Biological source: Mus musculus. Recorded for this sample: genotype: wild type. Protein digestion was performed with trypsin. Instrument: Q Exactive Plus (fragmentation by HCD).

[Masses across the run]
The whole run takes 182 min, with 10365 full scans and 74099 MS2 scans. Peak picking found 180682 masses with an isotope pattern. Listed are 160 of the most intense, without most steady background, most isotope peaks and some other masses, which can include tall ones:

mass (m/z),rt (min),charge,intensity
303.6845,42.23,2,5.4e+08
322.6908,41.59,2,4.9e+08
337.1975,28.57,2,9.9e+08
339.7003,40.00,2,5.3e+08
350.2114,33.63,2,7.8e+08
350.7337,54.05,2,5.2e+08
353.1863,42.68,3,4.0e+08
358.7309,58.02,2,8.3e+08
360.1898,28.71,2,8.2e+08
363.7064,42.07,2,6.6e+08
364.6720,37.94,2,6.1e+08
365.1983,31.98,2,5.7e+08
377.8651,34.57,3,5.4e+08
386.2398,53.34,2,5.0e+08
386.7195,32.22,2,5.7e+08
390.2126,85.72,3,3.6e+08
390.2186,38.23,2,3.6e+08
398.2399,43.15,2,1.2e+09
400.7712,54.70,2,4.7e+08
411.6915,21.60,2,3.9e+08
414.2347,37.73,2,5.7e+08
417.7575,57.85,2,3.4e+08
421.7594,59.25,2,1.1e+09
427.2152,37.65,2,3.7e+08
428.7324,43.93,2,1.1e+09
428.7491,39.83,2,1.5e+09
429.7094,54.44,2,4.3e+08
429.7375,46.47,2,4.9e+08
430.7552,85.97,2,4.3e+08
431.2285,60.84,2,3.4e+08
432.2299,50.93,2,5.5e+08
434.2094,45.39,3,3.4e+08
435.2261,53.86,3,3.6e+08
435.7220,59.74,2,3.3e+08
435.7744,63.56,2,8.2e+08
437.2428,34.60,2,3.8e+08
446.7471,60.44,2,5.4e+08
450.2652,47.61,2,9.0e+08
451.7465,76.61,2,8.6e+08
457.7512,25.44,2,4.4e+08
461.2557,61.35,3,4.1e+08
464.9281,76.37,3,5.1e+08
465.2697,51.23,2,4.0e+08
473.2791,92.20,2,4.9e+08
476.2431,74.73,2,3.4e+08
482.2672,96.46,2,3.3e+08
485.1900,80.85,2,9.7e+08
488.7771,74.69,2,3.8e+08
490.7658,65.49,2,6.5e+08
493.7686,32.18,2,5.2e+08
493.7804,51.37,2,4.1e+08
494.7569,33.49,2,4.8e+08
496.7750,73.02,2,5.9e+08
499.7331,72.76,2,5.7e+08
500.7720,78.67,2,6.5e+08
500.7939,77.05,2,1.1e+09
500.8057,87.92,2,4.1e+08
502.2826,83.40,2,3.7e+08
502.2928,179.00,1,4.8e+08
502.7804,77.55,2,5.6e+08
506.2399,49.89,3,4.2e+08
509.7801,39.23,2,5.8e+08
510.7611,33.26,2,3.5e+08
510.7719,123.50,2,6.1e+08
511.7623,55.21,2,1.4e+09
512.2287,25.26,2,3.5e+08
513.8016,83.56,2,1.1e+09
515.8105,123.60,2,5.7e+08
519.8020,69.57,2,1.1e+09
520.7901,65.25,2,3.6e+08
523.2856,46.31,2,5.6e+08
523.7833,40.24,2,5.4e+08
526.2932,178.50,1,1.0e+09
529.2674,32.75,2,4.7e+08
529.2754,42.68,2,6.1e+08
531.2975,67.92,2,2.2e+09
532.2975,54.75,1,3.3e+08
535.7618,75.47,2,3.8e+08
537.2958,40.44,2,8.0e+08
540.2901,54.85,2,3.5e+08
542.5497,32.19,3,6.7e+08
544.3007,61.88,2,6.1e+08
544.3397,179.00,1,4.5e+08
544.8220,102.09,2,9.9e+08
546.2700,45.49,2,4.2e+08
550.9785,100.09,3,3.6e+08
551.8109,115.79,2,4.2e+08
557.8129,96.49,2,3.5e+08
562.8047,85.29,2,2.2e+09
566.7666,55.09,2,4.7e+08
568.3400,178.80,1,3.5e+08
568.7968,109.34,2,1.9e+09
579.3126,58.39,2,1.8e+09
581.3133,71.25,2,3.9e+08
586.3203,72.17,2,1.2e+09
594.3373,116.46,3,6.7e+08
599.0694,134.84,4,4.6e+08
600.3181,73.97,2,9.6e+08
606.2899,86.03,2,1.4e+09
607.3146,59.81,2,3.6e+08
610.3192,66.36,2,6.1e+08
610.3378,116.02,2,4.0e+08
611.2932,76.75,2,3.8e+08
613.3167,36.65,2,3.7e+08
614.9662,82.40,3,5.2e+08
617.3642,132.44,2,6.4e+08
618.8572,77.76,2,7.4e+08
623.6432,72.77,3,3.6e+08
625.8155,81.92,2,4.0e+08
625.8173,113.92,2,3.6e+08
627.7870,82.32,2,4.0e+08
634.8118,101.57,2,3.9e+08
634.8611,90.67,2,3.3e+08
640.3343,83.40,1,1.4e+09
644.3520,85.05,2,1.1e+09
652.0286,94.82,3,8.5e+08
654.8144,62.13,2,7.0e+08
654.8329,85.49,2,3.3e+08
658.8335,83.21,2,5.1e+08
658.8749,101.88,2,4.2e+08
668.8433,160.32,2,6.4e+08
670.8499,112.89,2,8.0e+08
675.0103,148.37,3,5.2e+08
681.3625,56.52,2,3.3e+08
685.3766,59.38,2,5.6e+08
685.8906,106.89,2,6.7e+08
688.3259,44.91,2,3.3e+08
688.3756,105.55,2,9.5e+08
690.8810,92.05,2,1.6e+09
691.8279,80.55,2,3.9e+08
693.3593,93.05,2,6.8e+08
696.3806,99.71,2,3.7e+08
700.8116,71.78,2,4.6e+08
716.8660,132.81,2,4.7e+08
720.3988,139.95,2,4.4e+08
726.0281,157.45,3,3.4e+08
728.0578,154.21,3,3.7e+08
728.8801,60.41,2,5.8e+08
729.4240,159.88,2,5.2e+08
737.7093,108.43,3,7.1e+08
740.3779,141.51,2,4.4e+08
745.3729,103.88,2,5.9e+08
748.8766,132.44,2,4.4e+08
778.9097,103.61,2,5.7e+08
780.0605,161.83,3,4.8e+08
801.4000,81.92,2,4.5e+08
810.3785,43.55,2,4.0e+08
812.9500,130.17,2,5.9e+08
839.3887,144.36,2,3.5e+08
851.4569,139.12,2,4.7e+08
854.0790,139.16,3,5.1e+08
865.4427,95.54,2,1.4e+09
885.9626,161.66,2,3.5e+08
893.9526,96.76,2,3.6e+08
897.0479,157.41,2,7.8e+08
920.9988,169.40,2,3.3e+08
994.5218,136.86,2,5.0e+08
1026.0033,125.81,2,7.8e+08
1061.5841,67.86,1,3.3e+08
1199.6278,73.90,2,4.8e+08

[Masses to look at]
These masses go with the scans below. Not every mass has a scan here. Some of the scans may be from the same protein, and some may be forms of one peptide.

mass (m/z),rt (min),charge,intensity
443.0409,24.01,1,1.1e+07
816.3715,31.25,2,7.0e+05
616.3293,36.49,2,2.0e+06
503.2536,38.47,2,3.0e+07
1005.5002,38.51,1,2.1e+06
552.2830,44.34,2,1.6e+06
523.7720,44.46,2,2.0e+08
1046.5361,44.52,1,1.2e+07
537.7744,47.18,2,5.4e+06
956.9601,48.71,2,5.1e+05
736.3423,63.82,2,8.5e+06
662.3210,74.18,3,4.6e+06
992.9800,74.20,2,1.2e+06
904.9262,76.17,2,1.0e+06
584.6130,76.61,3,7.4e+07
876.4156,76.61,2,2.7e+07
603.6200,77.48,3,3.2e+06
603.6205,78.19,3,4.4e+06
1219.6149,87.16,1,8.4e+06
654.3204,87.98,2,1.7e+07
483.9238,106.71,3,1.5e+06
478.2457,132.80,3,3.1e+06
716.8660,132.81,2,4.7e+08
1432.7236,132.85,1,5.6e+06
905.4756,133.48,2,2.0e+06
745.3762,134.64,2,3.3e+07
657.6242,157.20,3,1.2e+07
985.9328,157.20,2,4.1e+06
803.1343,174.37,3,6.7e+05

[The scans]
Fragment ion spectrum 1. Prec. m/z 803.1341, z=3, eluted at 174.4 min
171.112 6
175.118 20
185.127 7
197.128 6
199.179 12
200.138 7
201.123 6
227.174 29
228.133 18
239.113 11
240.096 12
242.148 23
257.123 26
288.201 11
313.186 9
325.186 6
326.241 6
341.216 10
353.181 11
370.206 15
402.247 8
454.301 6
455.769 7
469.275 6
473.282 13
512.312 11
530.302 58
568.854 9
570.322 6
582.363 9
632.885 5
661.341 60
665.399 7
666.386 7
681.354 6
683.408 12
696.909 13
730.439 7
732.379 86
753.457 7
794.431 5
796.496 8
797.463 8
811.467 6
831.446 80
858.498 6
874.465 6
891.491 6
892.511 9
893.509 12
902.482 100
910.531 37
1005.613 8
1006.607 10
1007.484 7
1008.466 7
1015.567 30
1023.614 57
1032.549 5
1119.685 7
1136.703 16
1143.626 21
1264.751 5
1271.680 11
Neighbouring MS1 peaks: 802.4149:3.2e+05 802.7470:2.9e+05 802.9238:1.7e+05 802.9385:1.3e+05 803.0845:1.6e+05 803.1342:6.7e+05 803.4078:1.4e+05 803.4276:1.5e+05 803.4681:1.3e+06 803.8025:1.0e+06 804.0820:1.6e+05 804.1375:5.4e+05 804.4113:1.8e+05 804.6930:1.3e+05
Labelled peaks: y9 = 902.482, y7 = 732.379, y8 = 831.446, y6 = 661.341, y5 = 530.302, b9 = 1023.614, b8 = 910.531, y10 = 1015.567, b2 = 227.174, int. QQ = 257.123, int. LQ = 242.148, y11 = 1143.626, y1 = 175.118, int. VQ = 228.133, b10 = 1136.703, int. LQQ = 370.206, y4 = 473.282, a2 = 199.179, b6 = 683.408, b8-NH3 = 893.509, y12 = 1271.680, y2 = 288.201, int. LVQ = 341.216, int. QLA = 313.186, b8-H2O = 892.511, b5 = 582.363, y3 = 402.247, b9-H2O = 1005.613, b7 = 796.496, parent-NH3^3 = 797.463, int. VQ-CO = 200.138, b6-H2O = 665.399, int. LA = 185.127, b6-NH3 = 666.386, b4 = 454.301, b3 = 326.241, int. AV = 171.112, int. LVQQ = 469.275, b11 = 1264.751
Peptide: ILVQQTLNILQQLAVAMGANIR
Confidence in the match: high
Protein: Cytoskeleton-associated protein 5 (Ckap5, A2AGT5)

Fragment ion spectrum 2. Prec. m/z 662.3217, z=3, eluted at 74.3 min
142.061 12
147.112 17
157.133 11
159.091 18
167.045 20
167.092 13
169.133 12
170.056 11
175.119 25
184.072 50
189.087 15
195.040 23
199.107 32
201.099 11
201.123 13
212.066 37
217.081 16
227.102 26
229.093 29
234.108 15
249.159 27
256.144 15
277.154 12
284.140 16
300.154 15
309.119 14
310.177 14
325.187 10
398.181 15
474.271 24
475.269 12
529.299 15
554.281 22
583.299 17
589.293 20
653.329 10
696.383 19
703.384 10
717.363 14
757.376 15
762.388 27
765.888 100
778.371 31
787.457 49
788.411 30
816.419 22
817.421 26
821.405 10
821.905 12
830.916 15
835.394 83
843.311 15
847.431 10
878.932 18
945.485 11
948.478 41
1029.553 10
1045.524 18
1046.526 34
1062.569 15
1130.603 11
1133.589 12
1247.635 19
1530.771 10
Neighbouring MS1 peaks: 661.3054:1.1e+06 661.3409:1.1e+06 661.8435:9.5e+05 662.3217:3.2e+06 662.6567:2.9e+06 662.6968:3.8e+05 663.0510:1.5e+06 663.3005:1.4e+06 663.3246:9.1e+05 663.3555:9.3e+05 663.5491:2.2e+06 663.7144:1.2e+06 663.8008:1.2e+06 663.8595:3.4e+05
Labelled peaks: y12^2 = 765.888, y7 = 835.394, y8 = 948.478, b2-NH3 = 212.066, y6 = 778.371, b2 = 229.093, y10 = 1247.635, int. PWNK(+57.02)L = 696.383, y14^2 = 878.932, imm W = 159.091, int. PWNK(+57.02) = 583.299, y1 = 147.112, y4^2 = 284.140, int. PWN = 398.181, y12-NH3^2 = 757.376, b3-NH3 = 309.119, y2 = 310.177, y11^2 = 717.363, y9 = 1133.589, y13-NH3^2 = 821.905, a2 = 201.099, y12 = 1530.771, y13-H2O^2 = 821.405
Peptide: NNPEPWNK(+57.02)LGPNEQYK
Confidence in the match: fairly high
Protein: Cytochrome c oxidase subunit NDUFA4 (Ndufa4, Q62425)

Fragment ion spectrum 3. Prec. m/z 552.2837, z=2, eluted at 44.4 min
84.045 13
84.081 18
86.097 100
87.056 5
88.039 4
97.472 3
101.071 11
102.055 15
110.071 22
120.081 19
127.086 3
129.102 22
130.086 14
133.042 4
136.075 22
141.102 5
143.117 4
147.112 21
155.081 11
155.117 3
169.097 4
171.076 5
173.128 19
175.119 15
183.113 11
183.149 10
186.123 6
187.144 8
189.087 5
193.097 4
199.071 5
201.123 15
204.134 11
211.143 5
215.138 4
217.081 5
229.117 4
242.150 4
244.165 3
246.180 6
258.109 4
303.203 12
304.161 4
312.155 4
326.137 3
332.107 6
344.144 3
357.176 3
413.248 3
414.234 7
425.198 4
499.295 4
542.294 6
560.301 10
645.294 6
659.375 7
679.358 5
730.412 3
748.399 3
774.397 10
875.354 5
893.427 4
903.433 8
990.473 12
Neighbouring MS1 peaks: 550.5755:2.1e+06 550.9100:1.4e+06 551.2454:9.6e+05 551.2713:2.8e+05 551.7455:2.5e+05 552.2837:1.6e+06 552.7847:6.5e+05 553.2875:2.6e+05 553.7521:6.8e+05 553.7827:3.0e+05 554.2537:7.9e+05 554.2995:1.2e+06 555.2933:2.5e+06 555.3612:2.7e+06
Labelled peaks: imm L/I = 86.097, y1-H2O = 129.102, y1 = 147.112, a2 = 173.128, imm K-NH3 = 84.081, b2 = 201.123, imm E = 102.055, y1-NH3 = 130.086, imm E-H2O = 84.045, y8 = 990.473, imm Q = 101.071, b2-H2O = 183.113, y4 = 560.301, y6 = 774.397, y7 = 903.433, y5 = 659.375, int. SED = 332.107, y2 = 246.180, y4-H2O = 542.294, b3-H2O = 312.155, imm D = 88.039, int. EDV = 344.144, int. EDV-H2O = 326.137
Peptide: LSEDVE(+57.02)QVK
Confidence in the match: very low
Other candidates: LSEDVEQVK(+57.02) [very low]
Protein: Syntaxin-1B (Stx1b, P61264), if the peptide is right

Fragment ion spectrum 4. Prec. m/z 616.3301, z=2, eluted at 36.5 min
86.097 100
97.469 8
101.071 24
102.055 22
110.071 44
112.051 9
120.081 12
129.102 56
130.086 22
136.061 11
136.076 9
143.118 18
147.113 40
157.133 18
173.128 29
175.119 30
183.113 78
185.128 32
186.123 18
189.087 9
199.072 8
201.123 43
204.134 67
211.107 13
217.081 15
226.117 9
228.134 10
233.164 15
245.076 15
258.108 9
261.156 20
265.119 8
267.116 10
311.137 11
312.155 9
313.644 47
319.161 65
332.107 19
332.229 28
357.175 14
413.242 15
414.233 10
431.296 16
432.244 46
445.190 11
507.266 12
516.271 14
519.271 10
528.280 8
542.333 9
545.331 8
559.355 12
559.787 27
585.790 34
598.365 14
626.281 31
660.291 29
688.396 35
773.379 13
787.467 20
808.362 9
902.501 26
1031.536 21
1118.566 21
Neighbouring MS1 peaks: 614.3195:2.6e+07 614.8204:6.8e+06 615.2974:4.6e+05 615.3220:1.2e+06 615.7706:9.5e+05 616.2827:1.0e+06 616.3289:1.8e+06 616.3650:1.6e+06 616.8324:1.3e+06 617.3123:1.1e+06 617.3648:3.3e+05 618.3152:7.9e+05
Labelled peaks: imm L/I = 86.097, b2-H2O = 183.113, y1-H2O = 129.102, b2 = 201.123, y1 = 147.113, y5 = 688.396, a2 = 173.128, y2 = 332.229, y9^2 = 559.787, y7 = 902.501, imm Q = 101.071, y1-NH3 = 130.086, imm E = 102.055, y8 = 1031.536, y9 = 1118.566, y6 = 787.467, int. SED = 332.107, y3 = 431.296, int. VEQ = 357.175, y8^2 = 516.271, y4 = 559.355, y8-H2O^2 = 507.266, b4 = 445.190, y4-NH3 = 542.333, b3-H2O = 312.155
Peptide: LSEDVEQVK(+57.02)K
Confidence in the match: medium
Protein: Syntaxin-1B (Stx1b, P61264), if the peptide is right

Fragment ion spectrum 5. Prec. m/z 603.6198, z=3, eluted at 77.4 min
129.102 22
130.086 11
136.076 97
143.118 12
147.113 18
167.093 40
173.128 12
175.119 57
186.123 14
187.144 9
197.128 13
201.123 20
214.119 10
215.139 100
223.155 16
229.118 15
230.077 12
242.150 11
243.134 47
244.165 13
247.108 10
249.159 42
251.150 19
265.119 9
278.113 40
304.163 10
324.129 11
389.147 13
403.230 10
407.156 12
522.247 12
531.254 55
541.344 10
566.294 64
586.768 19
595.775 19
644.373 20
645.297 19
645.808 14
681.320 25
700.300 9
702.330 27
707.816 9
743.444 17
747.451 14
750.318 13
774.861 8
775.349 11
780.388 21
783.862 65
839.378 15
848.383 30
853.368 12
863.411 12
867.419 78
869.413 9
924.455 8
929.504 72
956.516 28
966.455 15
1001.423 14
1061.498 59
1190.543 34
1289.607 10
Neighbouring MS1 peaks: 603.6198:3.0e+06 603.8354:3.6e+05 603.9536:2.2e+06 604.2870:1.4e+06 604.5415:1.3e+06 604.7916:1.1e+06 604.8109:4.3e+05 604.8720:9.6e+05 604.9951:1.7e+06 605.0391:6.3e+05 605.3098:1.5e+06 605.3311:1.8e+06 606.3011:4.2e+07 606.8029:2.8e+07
Labelled peaks: a2 = 215.139, imm Y = 136.076, y7 = 867.419, y12^2 = 783.862, y4 = 566.294, y8 = 1061.498, y1 = 175.119, y8^2 = 531.254, b2 = 243.134, int. YN = 278.113, y9 = 1190.543, y13^2 = 848.383, y11^2 = 702.330, y5 = 681.320, y6 = 780.388, int. VE-CO = 201.123, y9-H2O^2 = 586.768, y9^2 = 595.775, int. VE = 229.118, y13-H2O^2 = 839.378, int. NV-CO = 186.123, int. EYN-H2O = 389.147, y8-H2O^2 = 522.247, int. EYN = 407.156, y12-NH3^2 = 775.349, int. EH(+57.02) = 324.129, y2 = 304.163, y10 = 1289.607, y3 = 403.230, int. NV = 214.119, y12-H2O^2 = 774.861
Peptide: IEYNVEH(+57.02)SVDYVER
Confidence in the match: medium
Protein: Syntaxin-1B (Stx1b, P61264), if the peptide is right

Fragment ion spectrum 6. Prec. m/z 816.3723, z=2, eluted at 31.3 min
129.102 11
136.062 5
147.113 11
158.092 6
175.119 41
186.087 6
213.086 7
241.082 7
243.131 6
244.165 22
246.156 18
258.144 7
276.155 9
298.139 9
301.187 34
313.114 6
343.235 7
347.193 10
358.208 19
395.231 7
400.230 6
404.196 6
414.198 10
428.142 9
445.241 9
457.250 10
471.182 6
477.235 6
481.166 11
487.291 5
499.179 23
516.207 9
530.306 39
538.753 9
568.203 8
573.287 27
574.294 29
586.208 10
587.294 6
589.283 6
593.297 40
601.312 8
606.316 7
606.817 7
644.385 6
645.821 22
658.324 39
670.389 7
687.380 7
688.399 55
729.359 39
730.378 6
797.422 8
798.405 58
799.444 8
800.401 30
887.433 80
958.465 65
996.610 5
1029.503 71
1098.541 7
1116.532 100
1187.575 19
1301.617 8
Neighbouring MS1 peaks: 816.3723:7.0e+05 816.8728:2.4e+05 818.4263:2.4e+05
Labelled peaks: y13 = 1116.532, y10 = 887.433, y12 = 1029.503, y11 = 958.465, y1 = 175.119, y8 = 729.359, y7 = 658.324, y9 = 800.401, b6-NH3 = 499.179, y14 = 1187.575, y4 = 457.250, b7-NH3 = 586.208, b5-NH3 = 428.142, b6 = 516.207, y15 = 1301.617, y6 = 601.312, y13-H2O = 1098.541, b4-H2O = 313.114, int. NA = 186.087, y3 = 400.230, y1-NH3 = 158.092
Peptide: GGTDNASAASAAGGSGPQR
Confidence in the match: high
Protein: Neuronal pentraxin receptor (Nptxr, Q99J85)

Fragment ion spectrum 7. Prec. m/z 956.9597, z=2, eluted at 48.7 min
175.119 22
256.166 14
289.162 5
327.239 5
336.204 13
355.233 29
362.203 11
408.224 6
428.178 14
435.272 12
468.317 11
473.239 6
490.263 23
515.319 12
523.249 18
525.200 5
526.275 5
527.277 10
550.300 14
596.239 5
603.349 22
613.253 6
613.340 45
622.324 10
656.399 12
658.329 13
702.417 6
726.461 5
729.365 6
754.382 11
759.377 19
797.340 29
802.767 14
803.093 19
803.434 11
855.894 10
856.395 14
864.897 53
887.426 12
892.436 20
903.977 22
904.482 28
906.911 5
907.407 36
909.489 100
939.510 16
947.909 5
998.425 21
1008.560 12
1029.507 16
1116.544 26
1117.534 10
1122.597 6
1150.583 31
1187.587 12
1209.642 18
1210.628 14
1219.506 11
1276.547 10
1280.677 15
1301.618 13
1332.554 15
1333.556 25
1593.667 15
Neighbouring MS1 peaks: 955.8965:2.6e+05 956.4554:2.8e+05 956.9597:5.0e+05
Compared with scan 6, the neutral mass is about 281.17 Da heavier. The peaks in common include scan 6's y1, y7, y8, y10, y12, y13, y14 and y15.
Labelled peaks: y20^2 = 864.897, y13 = 1116.544, y1 = 175.119, y12 = 1029.507, y20-NH3^2 = 856.395, y7 = 658.329, y15 = 1301.618, y10 = 887.426, y14 = 1187.587, y20-H2O^2 = 855.894, y8 = 729.365, y5-H2O = 526.275
Peptide: ALPGGTDNASAASAAGGSGPQR
Confidence in the match: fairly high
Protein: Neuronal pentraxin receptor (Nptxr, Q99J85)

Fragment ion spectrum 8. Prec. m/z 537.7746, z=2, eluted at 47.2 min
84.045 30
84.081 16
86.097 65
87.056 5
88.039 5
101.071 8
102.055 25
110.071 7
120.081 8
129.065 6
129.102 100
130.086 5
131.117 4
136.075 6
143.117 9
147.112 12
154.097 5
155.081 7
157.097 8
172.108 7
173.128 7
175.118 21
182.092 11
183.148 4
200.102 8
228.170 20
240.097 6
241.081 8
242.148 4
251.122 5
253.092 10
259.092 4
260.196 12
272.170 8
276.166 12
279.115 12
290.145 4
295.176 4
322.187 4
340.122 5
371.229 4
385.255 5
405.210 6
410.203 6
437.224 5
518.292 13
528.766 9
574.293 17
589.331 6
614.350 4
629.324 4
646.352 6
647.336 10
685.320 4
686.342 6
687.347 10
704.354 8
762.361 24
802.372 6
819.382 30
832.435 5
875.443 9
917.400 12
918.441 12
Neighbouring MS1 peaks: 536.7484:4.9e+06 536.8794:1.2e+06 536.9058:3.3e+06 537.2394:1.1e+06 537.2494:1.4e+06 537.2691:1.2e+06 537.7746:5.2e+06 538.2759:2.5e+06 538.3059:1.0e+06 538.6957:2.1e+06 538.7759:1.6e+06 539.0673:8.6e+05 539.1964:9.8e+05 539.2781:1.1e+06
Labelled peaks: imm L/I = 86.097, imm E-H2O = 84.045, imm E = 102.055, y6 = 762.361, y1 = 175.118, y4 = 518.292, y2 = 276.166, b2-H2O = 182.092, y5 = 647.336, y7 = 875.443, parent-H2O^2 = 528.766, a1 = 101.071, b2 = 200.102, a2 = 172.108, b4-H2O = 410.203, y3 = 405.210, y5-H2O = 629.324, b3-H2O = 295.176
Peptide: QALN(+0.98)EIETR
Confidence in the match: high
Protein: Syntaxin-1B (Stx1b, P61264)

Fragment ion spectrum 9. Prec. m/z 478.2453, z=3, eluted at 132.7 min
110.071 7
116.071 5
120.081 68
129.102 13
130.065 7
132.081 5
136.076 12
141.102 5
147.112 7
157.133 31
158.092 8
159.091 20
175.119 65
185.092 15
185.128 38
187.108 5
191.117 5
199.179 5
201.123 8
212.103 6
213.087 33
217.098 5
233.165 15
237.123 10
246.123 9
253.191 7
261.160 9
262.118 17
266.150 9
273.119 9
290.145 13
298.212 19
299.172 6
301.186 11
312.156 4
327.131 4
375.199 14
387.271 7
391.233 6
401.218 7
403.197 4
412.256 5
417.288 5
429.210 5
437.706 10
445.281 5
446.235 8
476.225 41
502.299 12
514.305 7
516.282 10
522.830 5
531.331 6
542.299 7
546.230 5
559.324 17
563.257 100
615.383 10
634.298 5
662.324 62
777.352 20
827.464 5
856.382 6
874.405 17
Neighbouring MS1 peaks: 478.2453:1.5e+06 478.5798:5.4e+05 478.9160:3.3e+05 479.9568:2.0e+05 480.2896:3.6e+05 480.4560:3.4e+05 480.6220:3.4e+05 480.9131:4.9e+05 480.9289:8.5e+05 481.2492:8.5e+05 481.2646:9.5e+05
Labelled peaks: y4 = 563.257, imm F = 120.081, y1 = 175.119, y5 = 662.324, y3 = 476.225, b2 = 185.128, int. PD = 213.087, a2 = 157.133, imm W = 159.091, y6 = 777.352, b3 = 298.212, b5 = 559.324, int. FN = 262.118, y7 = 874.405, int. LF-CO = 233.165, int. PD-CO = 185.092, int. LFN = 375.199, y2 = 290.145, y7^2 = 437.706, y2-NH3 = 273.119, int. LF = 261.160, y1-NH3 = 158.092, b5-NH3 = 542.299, a5 = 531.331, int. NP = 212.103, b4 = 445.281, a4 = 417.288, y4-NH3 = 546.230, int. VS = 187.108, int. NPD = 327.131, int. PDV = 312.156
Peptide: LALFNPDVSWDR
Confidence in the match: high
Protein: Cytochrome c oxidase subunit NDUFA4 (Ndufa4, Q62425)

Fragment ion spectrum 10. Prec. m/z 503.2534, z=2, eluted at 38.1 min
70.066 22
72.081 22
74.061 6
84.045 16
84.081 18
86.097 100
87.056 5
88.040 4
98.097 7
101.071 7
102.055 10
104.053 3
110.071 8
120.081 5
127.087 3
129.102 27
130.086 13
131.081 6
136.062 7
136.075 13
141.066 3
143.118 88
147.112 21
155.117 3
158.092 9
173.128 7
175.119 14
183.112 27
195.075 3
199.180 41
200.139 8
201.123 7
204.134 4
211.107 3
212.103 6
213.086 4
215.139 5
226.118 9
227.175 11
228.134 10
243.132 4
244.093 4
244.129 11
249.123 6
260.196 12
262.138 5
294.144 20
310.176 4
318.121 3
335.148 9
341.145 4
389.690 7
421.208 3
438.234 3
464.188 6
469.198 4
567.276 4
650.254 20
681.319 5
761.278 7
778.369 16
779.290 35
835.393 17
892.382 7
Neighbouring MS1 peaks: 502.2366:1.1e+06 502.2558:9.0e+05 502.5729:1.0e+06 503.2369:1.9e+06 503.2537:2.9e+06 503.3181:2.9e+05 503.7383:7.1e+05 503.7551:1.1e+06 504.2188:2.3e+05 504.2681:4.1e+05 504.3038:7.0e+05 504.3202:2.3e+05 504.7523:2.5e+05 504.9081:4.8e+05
Against scan 2, this peptide measures about 979.45 Da lighter. Shared peaks include that scan's y1, y2, y6 and y7.
Labelled peaks: imm L/I = 86.097, a1 = 143.118, y1-H2O = 129.102, imm P = 70.066, y1 = 147.112, imm K-NH3 = 84.081, y7 = 835.393, y6 = 778.369, imm E-H2O = 84.045, imm Y = 136.075, y1-NH3 = 130.086, imm E = 102.055, b2 = 228.134, a2 = 200.139, imm Q = 101.071, y6^2 = 389.690, int. PN = 212.103, y5 = 681.319, imm N = 87.056, y4 = 567.276, y2 = 310.176, int. NE = 244.093, int. PNE = 341.145, y3 = 438.234, y3-NH3 = 421.208
Peptide: (+57.02)-LGPNEQYK
Confidence in the match: fairly high
Protein: Cytochrome c oxidase subunit NDUFA4 (Ndufa4, Q62425)

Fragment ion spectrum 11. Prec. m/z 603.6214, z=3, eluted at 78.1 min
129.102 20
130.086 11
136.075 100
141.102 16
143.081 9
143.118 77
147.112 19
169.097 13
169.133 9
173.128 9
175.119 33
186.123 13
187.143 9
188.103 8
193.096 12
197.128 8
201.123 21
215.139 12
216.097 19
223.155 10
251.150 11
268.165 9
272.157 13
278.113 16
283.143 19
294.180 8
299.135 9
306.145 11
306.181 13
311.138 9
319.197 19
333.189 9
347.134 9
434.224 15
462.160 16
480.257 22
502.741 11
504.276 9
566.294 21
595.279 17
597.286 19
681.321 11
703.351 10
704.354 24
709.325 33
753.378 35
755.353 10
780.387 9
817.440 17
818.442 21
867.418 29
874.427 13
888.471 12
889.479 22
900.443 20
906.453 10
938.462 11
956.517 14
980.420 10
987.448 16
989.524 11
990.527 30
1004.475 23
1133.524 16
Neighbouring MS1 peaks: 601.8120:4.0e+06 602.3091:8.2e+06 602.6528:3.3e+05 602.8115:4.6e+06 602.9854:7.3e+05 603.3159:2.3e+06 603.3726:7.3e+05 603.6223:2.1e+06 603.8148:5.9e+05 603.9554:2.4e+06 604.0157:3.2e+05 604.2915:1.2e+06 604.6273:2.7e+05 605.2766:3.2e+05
Labelled peaks: imm Y = 136.075, a1 = 143.118, y1 = 175.119, y7 = 867.418, y8 = 1004.475, y4 = 566.294, y8-NH3 = 987.448, y9 = 1133.524, a2 = 272.157, y8^2 = 502.741, y5 = 681.321, y12^2 = 755.353, y6 = 780.387
Peptide: (+57.02)-IEYNVEHSVDYVER
Confidence in the match: medium
Other candidates: IE(+57.02)YNVEHSVDYVER [very low]
Protein: Syntaxin-1B (Stx1b, P61264), if the peptide is right

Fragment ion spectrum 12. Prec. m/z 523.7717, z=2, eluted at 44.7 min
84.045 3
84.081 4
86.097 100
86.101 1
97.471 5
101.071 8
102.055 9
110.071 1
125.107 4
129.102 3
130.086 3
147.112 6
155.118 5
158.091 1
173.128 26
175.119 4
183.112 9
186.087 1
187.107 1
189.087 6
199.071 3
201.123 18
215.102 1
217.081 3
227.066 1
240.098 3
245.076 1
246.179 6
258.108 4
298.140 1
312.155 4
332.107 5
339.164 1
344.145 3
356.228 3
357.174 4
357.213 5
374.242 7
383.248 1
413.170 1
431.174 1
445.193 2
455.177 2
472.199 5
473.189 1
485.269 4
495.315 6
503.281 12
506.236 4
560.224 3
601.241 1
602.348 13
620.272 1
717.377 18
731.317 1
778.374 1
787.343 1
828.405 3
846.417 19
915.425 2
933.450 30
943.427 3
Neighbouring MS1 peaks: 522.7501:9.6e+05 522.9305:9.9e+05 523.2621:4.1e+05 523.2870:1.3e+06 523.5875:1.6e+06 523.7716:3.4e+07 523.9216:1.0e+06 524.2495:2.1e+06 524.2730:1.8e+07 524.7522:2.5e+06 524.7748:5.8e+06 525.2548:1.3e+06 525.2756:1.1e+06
Labelled peaks: imm L/I = 86.097, y8 = 933.450, a2 = 173.128, y7 = 846.417, y6 = 717.377, b2 = 201.123, y5 = 602.348, y4 = 503.281, imm E = 102.055, b2-H2O = 183.112, imm Q = 101.071, y3 = 374.242, y1 = 147.112, y2 = 246.179, int. SE-CO = 189.087, int. SED = 332.107, int. DVEQ = 472.199, y3-NH3 = 357.213, y4-H2O = 485.269, imm K-NH3 = 84.081, int. EQ = 258.108, b3-H2O = 312.155, int. VEQ = 357.174, int. SE = 217.081, int. EDV = 344.145, y1-H2O = 129.102, int. EQ-H2O = 240.098, int. SE-H2O = 199.071, y7-H2O = 828.405, imm E-H2O = 84.045, y1-NH3 = 130.086, y3-H2O = 356.228, b4 = 445.193, int. ED = 245.076, int. DV-CO = 187.107, int. DV = 215.102, int. SEDV = 431.174, int. EDVE = 473.189, int. ED-H2O = 227.066, int. VEQ-H2O = 339.164
Peptide: LSEDVEQVK
Confidence in the match: high
Protein: Syntaxin-1B (Stx1b, P61264)

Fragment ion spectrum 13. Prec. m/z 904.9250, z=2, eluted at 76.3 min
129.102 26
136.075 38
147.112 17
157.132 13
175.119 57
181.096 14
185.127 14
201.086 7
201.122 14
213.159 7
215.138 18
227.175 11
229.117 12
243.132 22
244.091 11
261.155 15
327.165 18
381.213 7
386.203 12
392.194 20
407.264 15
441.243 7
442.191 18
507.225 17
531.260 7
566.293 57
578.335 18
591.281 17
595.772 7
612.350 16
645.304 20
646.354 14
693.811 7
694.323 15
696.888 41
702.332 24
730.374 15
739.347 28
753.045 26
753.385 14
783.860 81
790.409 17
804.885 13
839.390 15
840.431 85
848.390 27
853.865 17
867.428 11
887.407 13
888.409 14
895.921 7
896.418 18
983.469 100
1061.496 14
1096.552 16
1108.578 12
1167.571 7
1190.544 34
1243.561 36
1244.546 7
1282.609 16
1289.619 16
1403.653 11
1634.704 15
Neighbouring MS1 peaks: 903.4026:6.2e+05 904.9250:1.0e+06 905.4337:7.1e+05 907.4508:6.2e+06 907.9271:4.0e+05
Labelled peaks: y12^2 = 783.860, y4 = 566.293, y1 = 175.119, imm Y = 136.075, b10 = 1243.561, y9 = 1190.544, y13^2 = 848.390, y11^2 = 702.332, b2 = 243.132, y10^2 = 645.304, a2 = 215.138, parent-NH3^2 = 896.418, y10 = 1289.619, y13-H2O^2 = 839.390, b13 = 1634.704, int. VE-CO = 201.122, y8 = 1061.496, int. VE = 229.117, y3-NH3 = 386.203, y7 = 867.428, y11 = 1403.653, y11-NH3^2 = 693.811, y9^2 = 595.772, parent-H2O^2 = 895.921, y8^2 = 531.260
Peptide: IEYNVEH(+57.02)SVDYVER
Confidence in the match: medium
Protein: Syntaxin-1B (Stx1b, P61264), if the peptide is right

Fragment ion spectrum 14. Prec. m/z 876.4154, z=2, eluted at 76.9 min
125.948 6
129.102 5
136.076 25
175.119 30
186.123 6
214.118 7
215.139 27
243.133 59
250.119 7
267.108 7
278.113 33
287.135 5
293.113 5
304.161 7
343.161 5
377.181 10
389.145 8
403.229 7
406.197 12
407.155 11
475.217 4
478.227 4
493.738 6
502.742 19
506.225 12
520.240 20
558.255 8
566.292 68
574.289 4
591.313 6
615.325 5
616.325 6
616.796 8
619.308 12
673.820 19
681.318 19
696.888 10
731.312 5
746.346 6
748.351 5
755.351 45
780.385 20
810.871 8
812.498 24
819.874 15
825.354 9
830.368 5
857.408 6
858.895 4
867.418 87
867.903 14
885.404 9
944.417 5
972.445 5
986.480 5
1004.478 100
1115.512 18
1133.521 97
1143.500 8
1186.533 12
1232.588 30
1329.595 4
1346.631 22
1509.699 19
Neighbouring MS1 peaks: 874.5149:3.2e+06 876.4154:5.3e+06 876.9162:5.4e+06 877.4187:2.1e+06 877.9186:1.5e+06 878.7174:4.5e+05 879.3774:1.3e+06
Labelled peaks: y8 = 1004.478, y9 = 1133.521, y7 = 867.418, y4 = 566.292, b2 = 243.133, y12^2 = 755.351, int. YN = 278.113, y10 = 1232.588, y1 = 175.119, a2 = 215.139, imm Y = 136.076, y11 = 1346.631, y6 = 780.385, b4 = 520.240, y11^2 = 673.820, y5 = 681.318, y8^2 = 502.742, y12 = 1509.699, y9-H2O = 1115.512, y13^2 = 819.874, parent-NH3^2 = 867.903, int. EYNV = 506.225, b10 = 1186.533, b5 = 619.308, b3 = 406.197, int. EYN = 407.155, int. YNV = 377.181, b7 = 885.404, int. EYN-H2O = 389.145, y13-H2O^2 = 810.871, y10^2 = 616.796, y9-H2O^2 = 558.255, y2 = 304.161, y3 = 403.229, int. YN-CO = 250.119, int. EH = 267.108, int. NV = 214.118, a5 = 591.313, y8-H2O^2 = 493.738, a7 = 857.408, int. NV-CO = 186.123, y12-H2O^2 = 746.346, int. NVE = 343.161, b8 = 972.445, y2-NH3 = 287.135, int. EY = 293.113, b6 = 748.351, y11-NH3 = 1329.595
Peptide: IEYNVEHSVDYVER
Confidence in the match: high
Protein: Syntaxin-1B (Stx1b, P61264)

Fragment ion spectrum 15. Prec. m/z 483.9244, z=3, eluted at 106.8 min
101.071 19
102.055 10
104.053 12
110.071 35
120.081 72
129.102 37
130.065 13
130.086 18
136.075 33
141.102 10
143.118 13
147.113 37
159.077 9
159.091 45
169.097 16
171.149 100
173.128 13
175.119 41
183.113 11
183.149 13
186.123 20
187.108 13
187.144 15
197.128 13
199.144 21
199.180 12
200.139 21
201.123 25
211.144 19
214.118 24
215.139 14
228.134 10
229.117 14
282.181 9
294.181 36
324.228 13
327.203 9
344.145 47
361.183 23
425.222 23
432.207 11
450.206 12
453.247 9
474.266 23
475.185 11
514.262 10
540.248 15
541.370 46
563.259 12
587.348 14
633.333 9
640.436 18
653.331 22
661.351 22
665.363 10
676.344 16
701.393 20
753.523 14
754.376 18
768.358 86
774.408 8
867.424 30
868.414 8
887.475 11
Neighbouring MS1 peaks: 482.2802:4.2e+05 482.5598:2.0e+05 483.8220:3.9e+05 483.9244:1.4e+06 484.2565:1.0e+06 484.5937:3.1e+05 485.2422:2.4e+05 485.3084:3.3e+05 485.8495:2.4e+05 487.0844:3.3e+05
Labelled peaks: imm W = 159.091, y1 = 175.119, y5^2 = 294.181, imm H = 110.071, y3 = 361.183, y4 = 474.266, y6 = 701.393, imm Q = 101.071, y5 = 587.348, b4 = 450.206, b7^2 = 432.207, y7 = 887.475, imm E = 102.055
Peptide: PQSHLWNLLGER
Confidence in the match: high
Protein: Mitochondrial intermediate peptidase (Mipep, A6H611)

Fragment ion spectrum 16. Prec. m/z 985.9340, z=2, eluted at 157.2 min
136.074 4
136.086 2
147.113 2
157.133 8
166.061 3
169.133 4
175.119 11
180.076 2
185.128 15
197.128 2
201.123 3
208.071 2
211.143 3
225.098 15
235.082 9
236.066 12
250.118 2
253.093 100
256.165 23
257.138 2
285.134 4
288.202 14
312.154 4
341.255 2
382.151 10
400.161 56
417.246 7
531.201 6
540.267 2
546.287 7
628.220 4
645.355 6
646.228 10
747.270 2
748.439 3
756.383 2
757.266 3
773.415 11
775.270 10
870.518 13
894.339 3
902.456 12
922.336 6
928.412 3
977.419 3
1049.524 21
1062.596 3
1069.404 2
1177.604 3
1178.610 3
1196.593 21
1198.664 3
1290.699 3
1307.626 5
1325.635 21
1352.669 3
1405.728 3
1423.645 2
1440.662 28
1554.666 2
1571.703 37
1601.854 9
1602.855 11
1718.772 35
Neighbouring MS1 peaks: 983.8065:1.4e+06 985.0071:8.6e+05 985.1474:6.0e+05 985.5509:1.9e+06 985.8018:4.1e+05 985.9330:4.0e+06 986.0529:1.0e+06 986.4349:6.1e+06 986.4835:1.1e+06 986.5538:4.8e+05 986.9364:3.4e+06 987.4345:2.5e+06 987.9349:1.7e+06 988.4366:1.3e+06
Labelled peaks: b2 = 253.093, b3 = 400.161, y12 = 1571.703, y13 = 1718.772, y11 = 1440.662, y9 = 1196.593, y10 = 1325.635, y8 = 1049.524, a2 = 225.098, y2 = 288.202, y7 = 902.456, y1 = 175.119, y6 = 773.415, b3-H2O = 382.151, b5 = 646.228, b6 = 775.270, b2-H2O = 235.082, y3 = 417.246, y4 = 546.287, y5 = 645.355, b4 = 531.201, b7 = 922.336, y10-H2O = 1307.626, int. HF = 285.134, b5-H2O = 628.220, y14^2 = 928.412, parent-NH3^2 = 977.419, b6-H2O = 757.266, a7 = 894.339, y12-NH3 = 1554.666, y6-NH3 = 756.383, int. HF-CO = 257.138, b8 = 1069.404, y11-NH3 = 1423.645, a6 = 747.270
Peptide: DHFMDEFFEQVEEIR
Confidence in the match: high
Protein: Syntaxin-1B (Stx1b, P61264)
Probably mixed in: AIAIPVDLDSQVNNLFLK, charge 2, m/z 985.55; its peaks: y1 = 147.113, b2 = 185.128, b3 = 256.165, y9 = 1062.596, y11 = 1290.699, y12 = 1405.728, y14 = 1601.854

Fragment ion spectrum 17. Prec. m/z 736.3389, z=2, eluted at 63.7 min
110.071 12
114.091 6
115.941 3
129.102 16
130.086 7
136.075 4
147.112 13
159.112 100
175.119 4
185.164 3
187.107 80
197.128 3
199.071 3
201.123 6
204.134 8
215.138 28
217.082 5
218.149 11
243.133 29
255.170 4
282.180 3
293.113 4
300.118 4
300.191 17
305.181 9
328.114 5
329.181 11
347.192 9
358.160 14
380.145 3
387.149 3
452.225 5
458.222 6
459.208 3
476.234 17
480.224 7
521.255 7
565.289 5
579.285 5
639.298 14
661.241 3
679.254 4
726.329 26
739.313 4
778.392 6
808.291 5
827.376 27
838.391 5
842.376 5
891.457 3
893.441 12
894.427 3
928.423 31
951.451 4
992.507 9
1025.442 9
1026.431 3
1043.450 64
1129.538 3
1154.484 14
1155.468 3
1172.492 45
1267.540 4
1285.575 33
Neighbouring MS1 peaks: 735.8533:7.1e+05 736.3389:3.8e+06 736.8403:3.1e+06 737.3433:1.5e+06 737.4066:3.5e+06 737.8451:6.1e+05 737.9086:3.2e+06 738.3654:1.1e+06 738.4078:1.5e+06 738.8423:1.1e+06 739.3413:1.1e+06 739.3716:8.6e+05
Labelled peaks: a2 = 159.112, b2 = 187.107, y9 = 1043.450, y10 = 1172.492, y11 = 1285.575, y8 = 928.423, int. LE = 243.133, int. LE-CO = 215.138, y7 = 827.376, y6 = 726.329, b3 = 300.191, y4 = 476.234, y1-H2O = 129.102, y5 = 639.298, y10-H2O = 1154.484, int. LEN(+0.98) = 358.160, y1 = 147.112, y2 = 218.149, y3-H2O = 329.181, y3 = 347.192, y9-H2O = 1025.442, y1-NH3 = 130.086, y2-NH3 = 201.123, y4-H2O = 458.222, int. N(+0.98)T = 217.082, imm Y = 136.075, int. YE = 293.113, int. N(+0.98)T-H2O = 199.071, b3-H2O = 282.180, y10-NH3 = 1155.468, int. SYE = 380.145, y4-NH3 = 459.208, y9-NH3 = 1026.431
Peptide: SVLEN(+0.98)TTSYEEAK
Confidence in the match: high
Protein: Acid ceramidase (Asah1, Q9WV54)

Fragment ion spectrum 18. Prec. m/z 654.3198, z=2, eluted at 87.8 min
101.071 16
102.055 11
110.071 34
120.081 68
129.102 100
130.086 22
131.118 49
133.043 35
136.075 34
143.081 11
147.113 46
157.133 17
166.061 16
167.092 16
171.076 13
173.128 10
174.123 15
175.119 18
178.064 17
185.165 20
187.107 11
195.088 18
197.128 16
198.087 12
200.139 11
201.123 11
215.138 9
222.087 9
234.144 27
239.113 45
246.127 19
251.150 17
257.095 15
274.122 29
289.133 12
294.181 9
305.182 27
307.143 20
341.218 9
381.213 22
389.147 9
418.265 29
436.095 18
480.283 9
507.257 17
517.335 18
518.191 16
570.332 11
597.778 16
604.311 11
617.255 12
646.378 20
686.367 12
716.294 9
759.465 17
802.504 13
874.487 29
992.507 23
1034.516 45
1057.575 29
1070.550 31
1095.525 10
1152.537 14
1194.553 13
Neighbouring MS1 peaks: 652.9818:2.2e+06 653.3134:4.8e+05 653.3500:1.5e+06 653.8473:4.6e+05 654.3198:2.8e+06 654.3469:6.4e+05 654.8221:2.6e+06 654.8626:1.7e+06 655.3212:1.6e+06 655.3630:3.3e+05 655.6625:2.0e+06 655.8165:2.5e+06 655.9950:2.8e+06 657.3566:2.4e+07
Labelled peaks: y1-H2O = 129.102, y1 = 147.113, y9 = 1034.516, imm C(cam) = 133.043, b2 = 274.122, y8 = 874.487, y4 = 418.265, y3 = 305.182, y2 = 234.144, y1-NH3 = 130.086, y6 = 646.378, a2 = 246.127, y5 = 517.335, int. C(+57.02)C(+57.02)D = 436.095, y7 = 759.465, int. C(+57.02)DLE = 518.191, y10^2 = 597.778, y10 = 1194.553, imm E = 102.055, int. C(+57.02)DL = 389.147
Peptide: IC(+57.02)C(+57.02)DLEVLASK
Confidence in the match: high
Protein: Propionyl-CoA carboxylase beta chain, mitochondrial (Pccb, Q99MN9)

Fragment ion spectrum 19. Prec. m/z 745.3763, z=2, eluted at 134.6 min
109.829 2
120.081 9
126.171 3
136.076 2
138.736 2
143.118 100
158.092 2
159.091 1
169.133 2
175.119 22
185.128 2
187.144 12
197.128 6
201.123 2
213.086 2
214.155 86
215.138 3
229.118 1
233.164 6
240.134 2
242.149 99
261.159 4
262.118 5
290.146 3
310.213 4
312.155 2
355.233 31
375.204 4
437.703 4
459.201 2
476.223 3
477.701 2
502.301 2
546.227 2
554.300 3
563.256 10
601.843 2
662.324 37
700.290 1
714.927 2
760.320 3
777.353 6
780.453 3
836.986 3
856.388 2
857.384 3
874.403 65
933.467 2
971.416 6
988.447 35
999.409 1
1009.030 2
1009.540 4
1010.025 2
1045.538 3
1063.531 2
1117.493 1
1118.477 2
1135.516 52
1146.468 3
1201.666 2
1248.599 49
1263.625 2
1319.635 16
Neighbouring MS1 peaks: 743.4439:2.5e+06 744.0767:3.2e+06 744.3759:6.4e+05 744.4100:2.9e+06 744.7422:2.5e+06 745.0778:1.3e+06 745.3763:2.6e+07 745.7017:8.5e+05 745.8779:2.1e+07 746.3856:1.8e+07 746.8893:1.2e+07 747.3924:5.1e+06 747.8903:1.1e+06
Relative to scan 9, this peptide measures about 57.02 Da heavier. The peaks in common include that scan's y1, y2, y3, y4, y5, y6, y7 and y7^2. Shifted by that mass: scan 9's b2 to 242.149, b3 to 355.233, b4 to 502.301.
Labelled peaks: a1 = 143.118, b2 = 242.149, a2 = 214.155, y7 = 874.403, y9 = 1135.516, y10 = 1248.599, y5 = 662.324, y8 = 988.447, b3 = 355.233, y1 = 175.119, y11 = 1319.635, y4 = 563.256, imm F = 120.081, int. LF-CO = 233.164, y6 = 777.353, y8-NH3 = 971.416, int. FN = 262.118, int. LF = 261.159, int. LFN = 375.204, y7^2 = 437.703, y7-NH3 = 857.384, y2 = 290.146, y6-NH3 = 760.320, y3 = 476.223, b4 = 502.301, y7-H2O = 856.388, int. AL = 185.128, int. PD = 213.086, int. PDV = 312.155, y1-NH3 = 158.092, y4-NH3 = 546.227, y3-NH3 = 459.201, int. PDVSWD = 700.290, imm W = 159.091
Peptide: (+57.02)-LALFNPDVSWDR
Confidence in the match: fairly high
Protein: Cytochrome c oxidase subunit NDUFA4 (Ndufa4, Q62425)

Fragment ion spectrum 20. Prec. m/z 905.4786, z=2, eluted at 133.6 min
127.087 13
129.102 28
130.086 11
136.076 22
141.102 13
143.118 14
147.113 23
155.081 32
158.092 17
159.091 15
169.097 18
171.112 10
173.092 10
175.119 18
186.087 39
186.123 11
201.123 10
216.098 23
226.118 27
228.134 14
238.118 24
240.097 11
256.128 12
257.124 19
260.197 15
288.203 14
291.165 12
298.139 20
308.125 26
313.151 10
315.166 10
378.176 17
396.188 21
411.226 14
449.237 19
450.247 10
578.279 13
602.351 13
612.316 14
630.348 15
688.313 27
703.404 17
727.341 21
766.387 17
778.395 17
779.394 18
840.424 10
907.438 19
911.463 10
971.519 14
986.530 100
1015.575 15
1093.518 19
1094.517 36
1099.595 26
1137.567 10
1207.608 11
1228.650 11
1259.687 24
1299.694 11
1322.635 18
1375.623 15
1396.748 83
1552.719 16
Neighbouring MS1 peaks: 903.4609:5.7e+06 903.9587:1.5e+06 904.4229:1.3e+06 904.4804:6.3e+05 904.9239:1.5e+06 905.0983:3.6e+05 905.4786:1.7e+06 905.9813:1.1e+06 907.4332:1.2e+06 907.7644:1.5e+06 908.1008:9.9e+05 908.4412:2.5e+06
Labelled peaks: y8 = 986.530, y12 = 1396.748, b2 = 155.081, y1-H2O = 129.102, b3 = 226.118, int. PAS-H2O = 238.118, y1 = 147.113, int. PWTNID = 727.341, b5-H2O = 396.188, int. PAE = 298.139, b13 = 1322.635, y6 = 703.404, imm W = 159.091, y2 = 260.197, int. PWTNI = 612.316, int. PAEL = 411.226, y5 = 602.351, a2 = 127.087, int. PAS = 256.128, y11 = 1299.694, y1-NH3 = 130.086, y10 = 1228.650, b4 = 313.151
Peptide: GPASTPAELPWTNIDLK
Confidence in the match: fairly high
Protein: Tectonin beta-propeller repeat-containing protein 1 (Tecpr1, Q80VP0)

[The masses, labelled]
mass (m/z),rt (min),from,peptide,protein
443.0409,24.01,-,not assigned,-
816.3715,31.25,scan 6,GGTDNASAASAAGGSGPQR,Nptxr
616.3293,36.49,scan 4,LSEDVEQVK(+57.02)K (uncertain),"Stx1b, if the peptide is right"
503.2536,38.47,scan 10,(+57.02)-LGPNEQYK,Ndufa4
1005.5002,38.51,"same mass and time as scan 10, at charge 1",(+57.02)-LGPNEQYK,Ndufa4
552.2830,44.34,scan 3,LSEDVE(+57.02)QVK (only a guess),"Stx1b, if the peptide is right"
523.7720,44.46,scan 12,LSEDVEQVK,Stx1b
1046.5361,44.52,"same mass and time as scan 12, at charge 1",LSEDVEQVK,Stx1b
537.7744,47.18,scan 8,QALN(+0.98)EIETR,Stx1b
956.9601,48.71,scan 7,ALPGGTDNASAASAAGGSGPQR,Nptxr
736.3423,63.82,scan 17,SVLEN(+0.98)TTSYEEAK,Asah1
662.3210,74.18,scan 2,NNPEPWNK(+57.02)LGPNEQYK,Ndufa4
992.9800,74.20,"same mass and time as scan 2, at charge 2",NNPEPWNK(+57.02)LGPNEQYK,Ndufa4
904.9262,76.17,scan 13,IEYNVEH(+57.02)SVDYVER (uncertain),"Stx1b, if the peptide is right"
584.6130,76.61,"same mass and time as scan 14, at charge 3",IEYNVEHSVDYVER,Stx1b
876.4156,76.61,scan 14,IEYNVEHSVDYVER,Stx1b
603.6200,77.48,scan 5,IEYNVEH(+57.02)SVDYVER (uncertain),"Stx1b, if the peptide is right"
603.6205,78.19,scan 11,(+57.02)-IEYNVEHSVDYVER (uncertain),"Stx1b, if the peptide is right"
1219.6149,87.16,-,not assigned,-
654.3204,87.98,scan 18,IC(+57.02)C(+57.02)DLEVLASK,Pccb
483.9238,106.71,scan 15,PQSHLWNLLGER,Mipep
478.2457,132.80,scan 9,LALFNPDVSWDR,Ndufa4
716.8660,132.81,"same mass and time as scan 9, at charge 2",LALFNPDVSWDR,Ndufa4
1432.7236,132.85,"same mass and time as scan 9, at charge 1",LALFNPDVSWDR,Ndufa4
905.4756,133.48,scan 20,GPASTPAELPWTNIDLK,Tecpr1
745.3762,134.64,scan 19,(+57.02)-LALFNPDVSWDR,Ndufa4
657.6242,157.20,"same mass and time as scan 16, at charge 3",DHFMDEFFEQVEEIR,Stx1b
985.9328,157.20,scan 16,DHFMDEFFEQVEEIR,Stx1b
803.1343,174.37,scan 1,ILVQQTLNILQQLAVAMGANIR,Ckap5

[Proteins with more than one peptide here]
- Scans 2, 9, 10 and 19: 3 peptides of Cytochrome c oxidase subunit NDUFA4 (Ndufa4, Q62425). These scans cover residues 36-47 and 49-64 of its 82 residues.
- Scans 6 and 7: 2 peptides of Neuronal pentraxin receptor (Nptxr, Q99J85). These scans cover residues 35-56 of its 493 residues.
- Scans 8, 12, 14 and 16: 4 peptides of Syntaxin-1B (Stx1b, P61264). These scans cover residues 26-40, 46-54, 189-197 and 232-245 of its 288 residues. Scans 3, 4, 5, 11 and 13 may belong here too.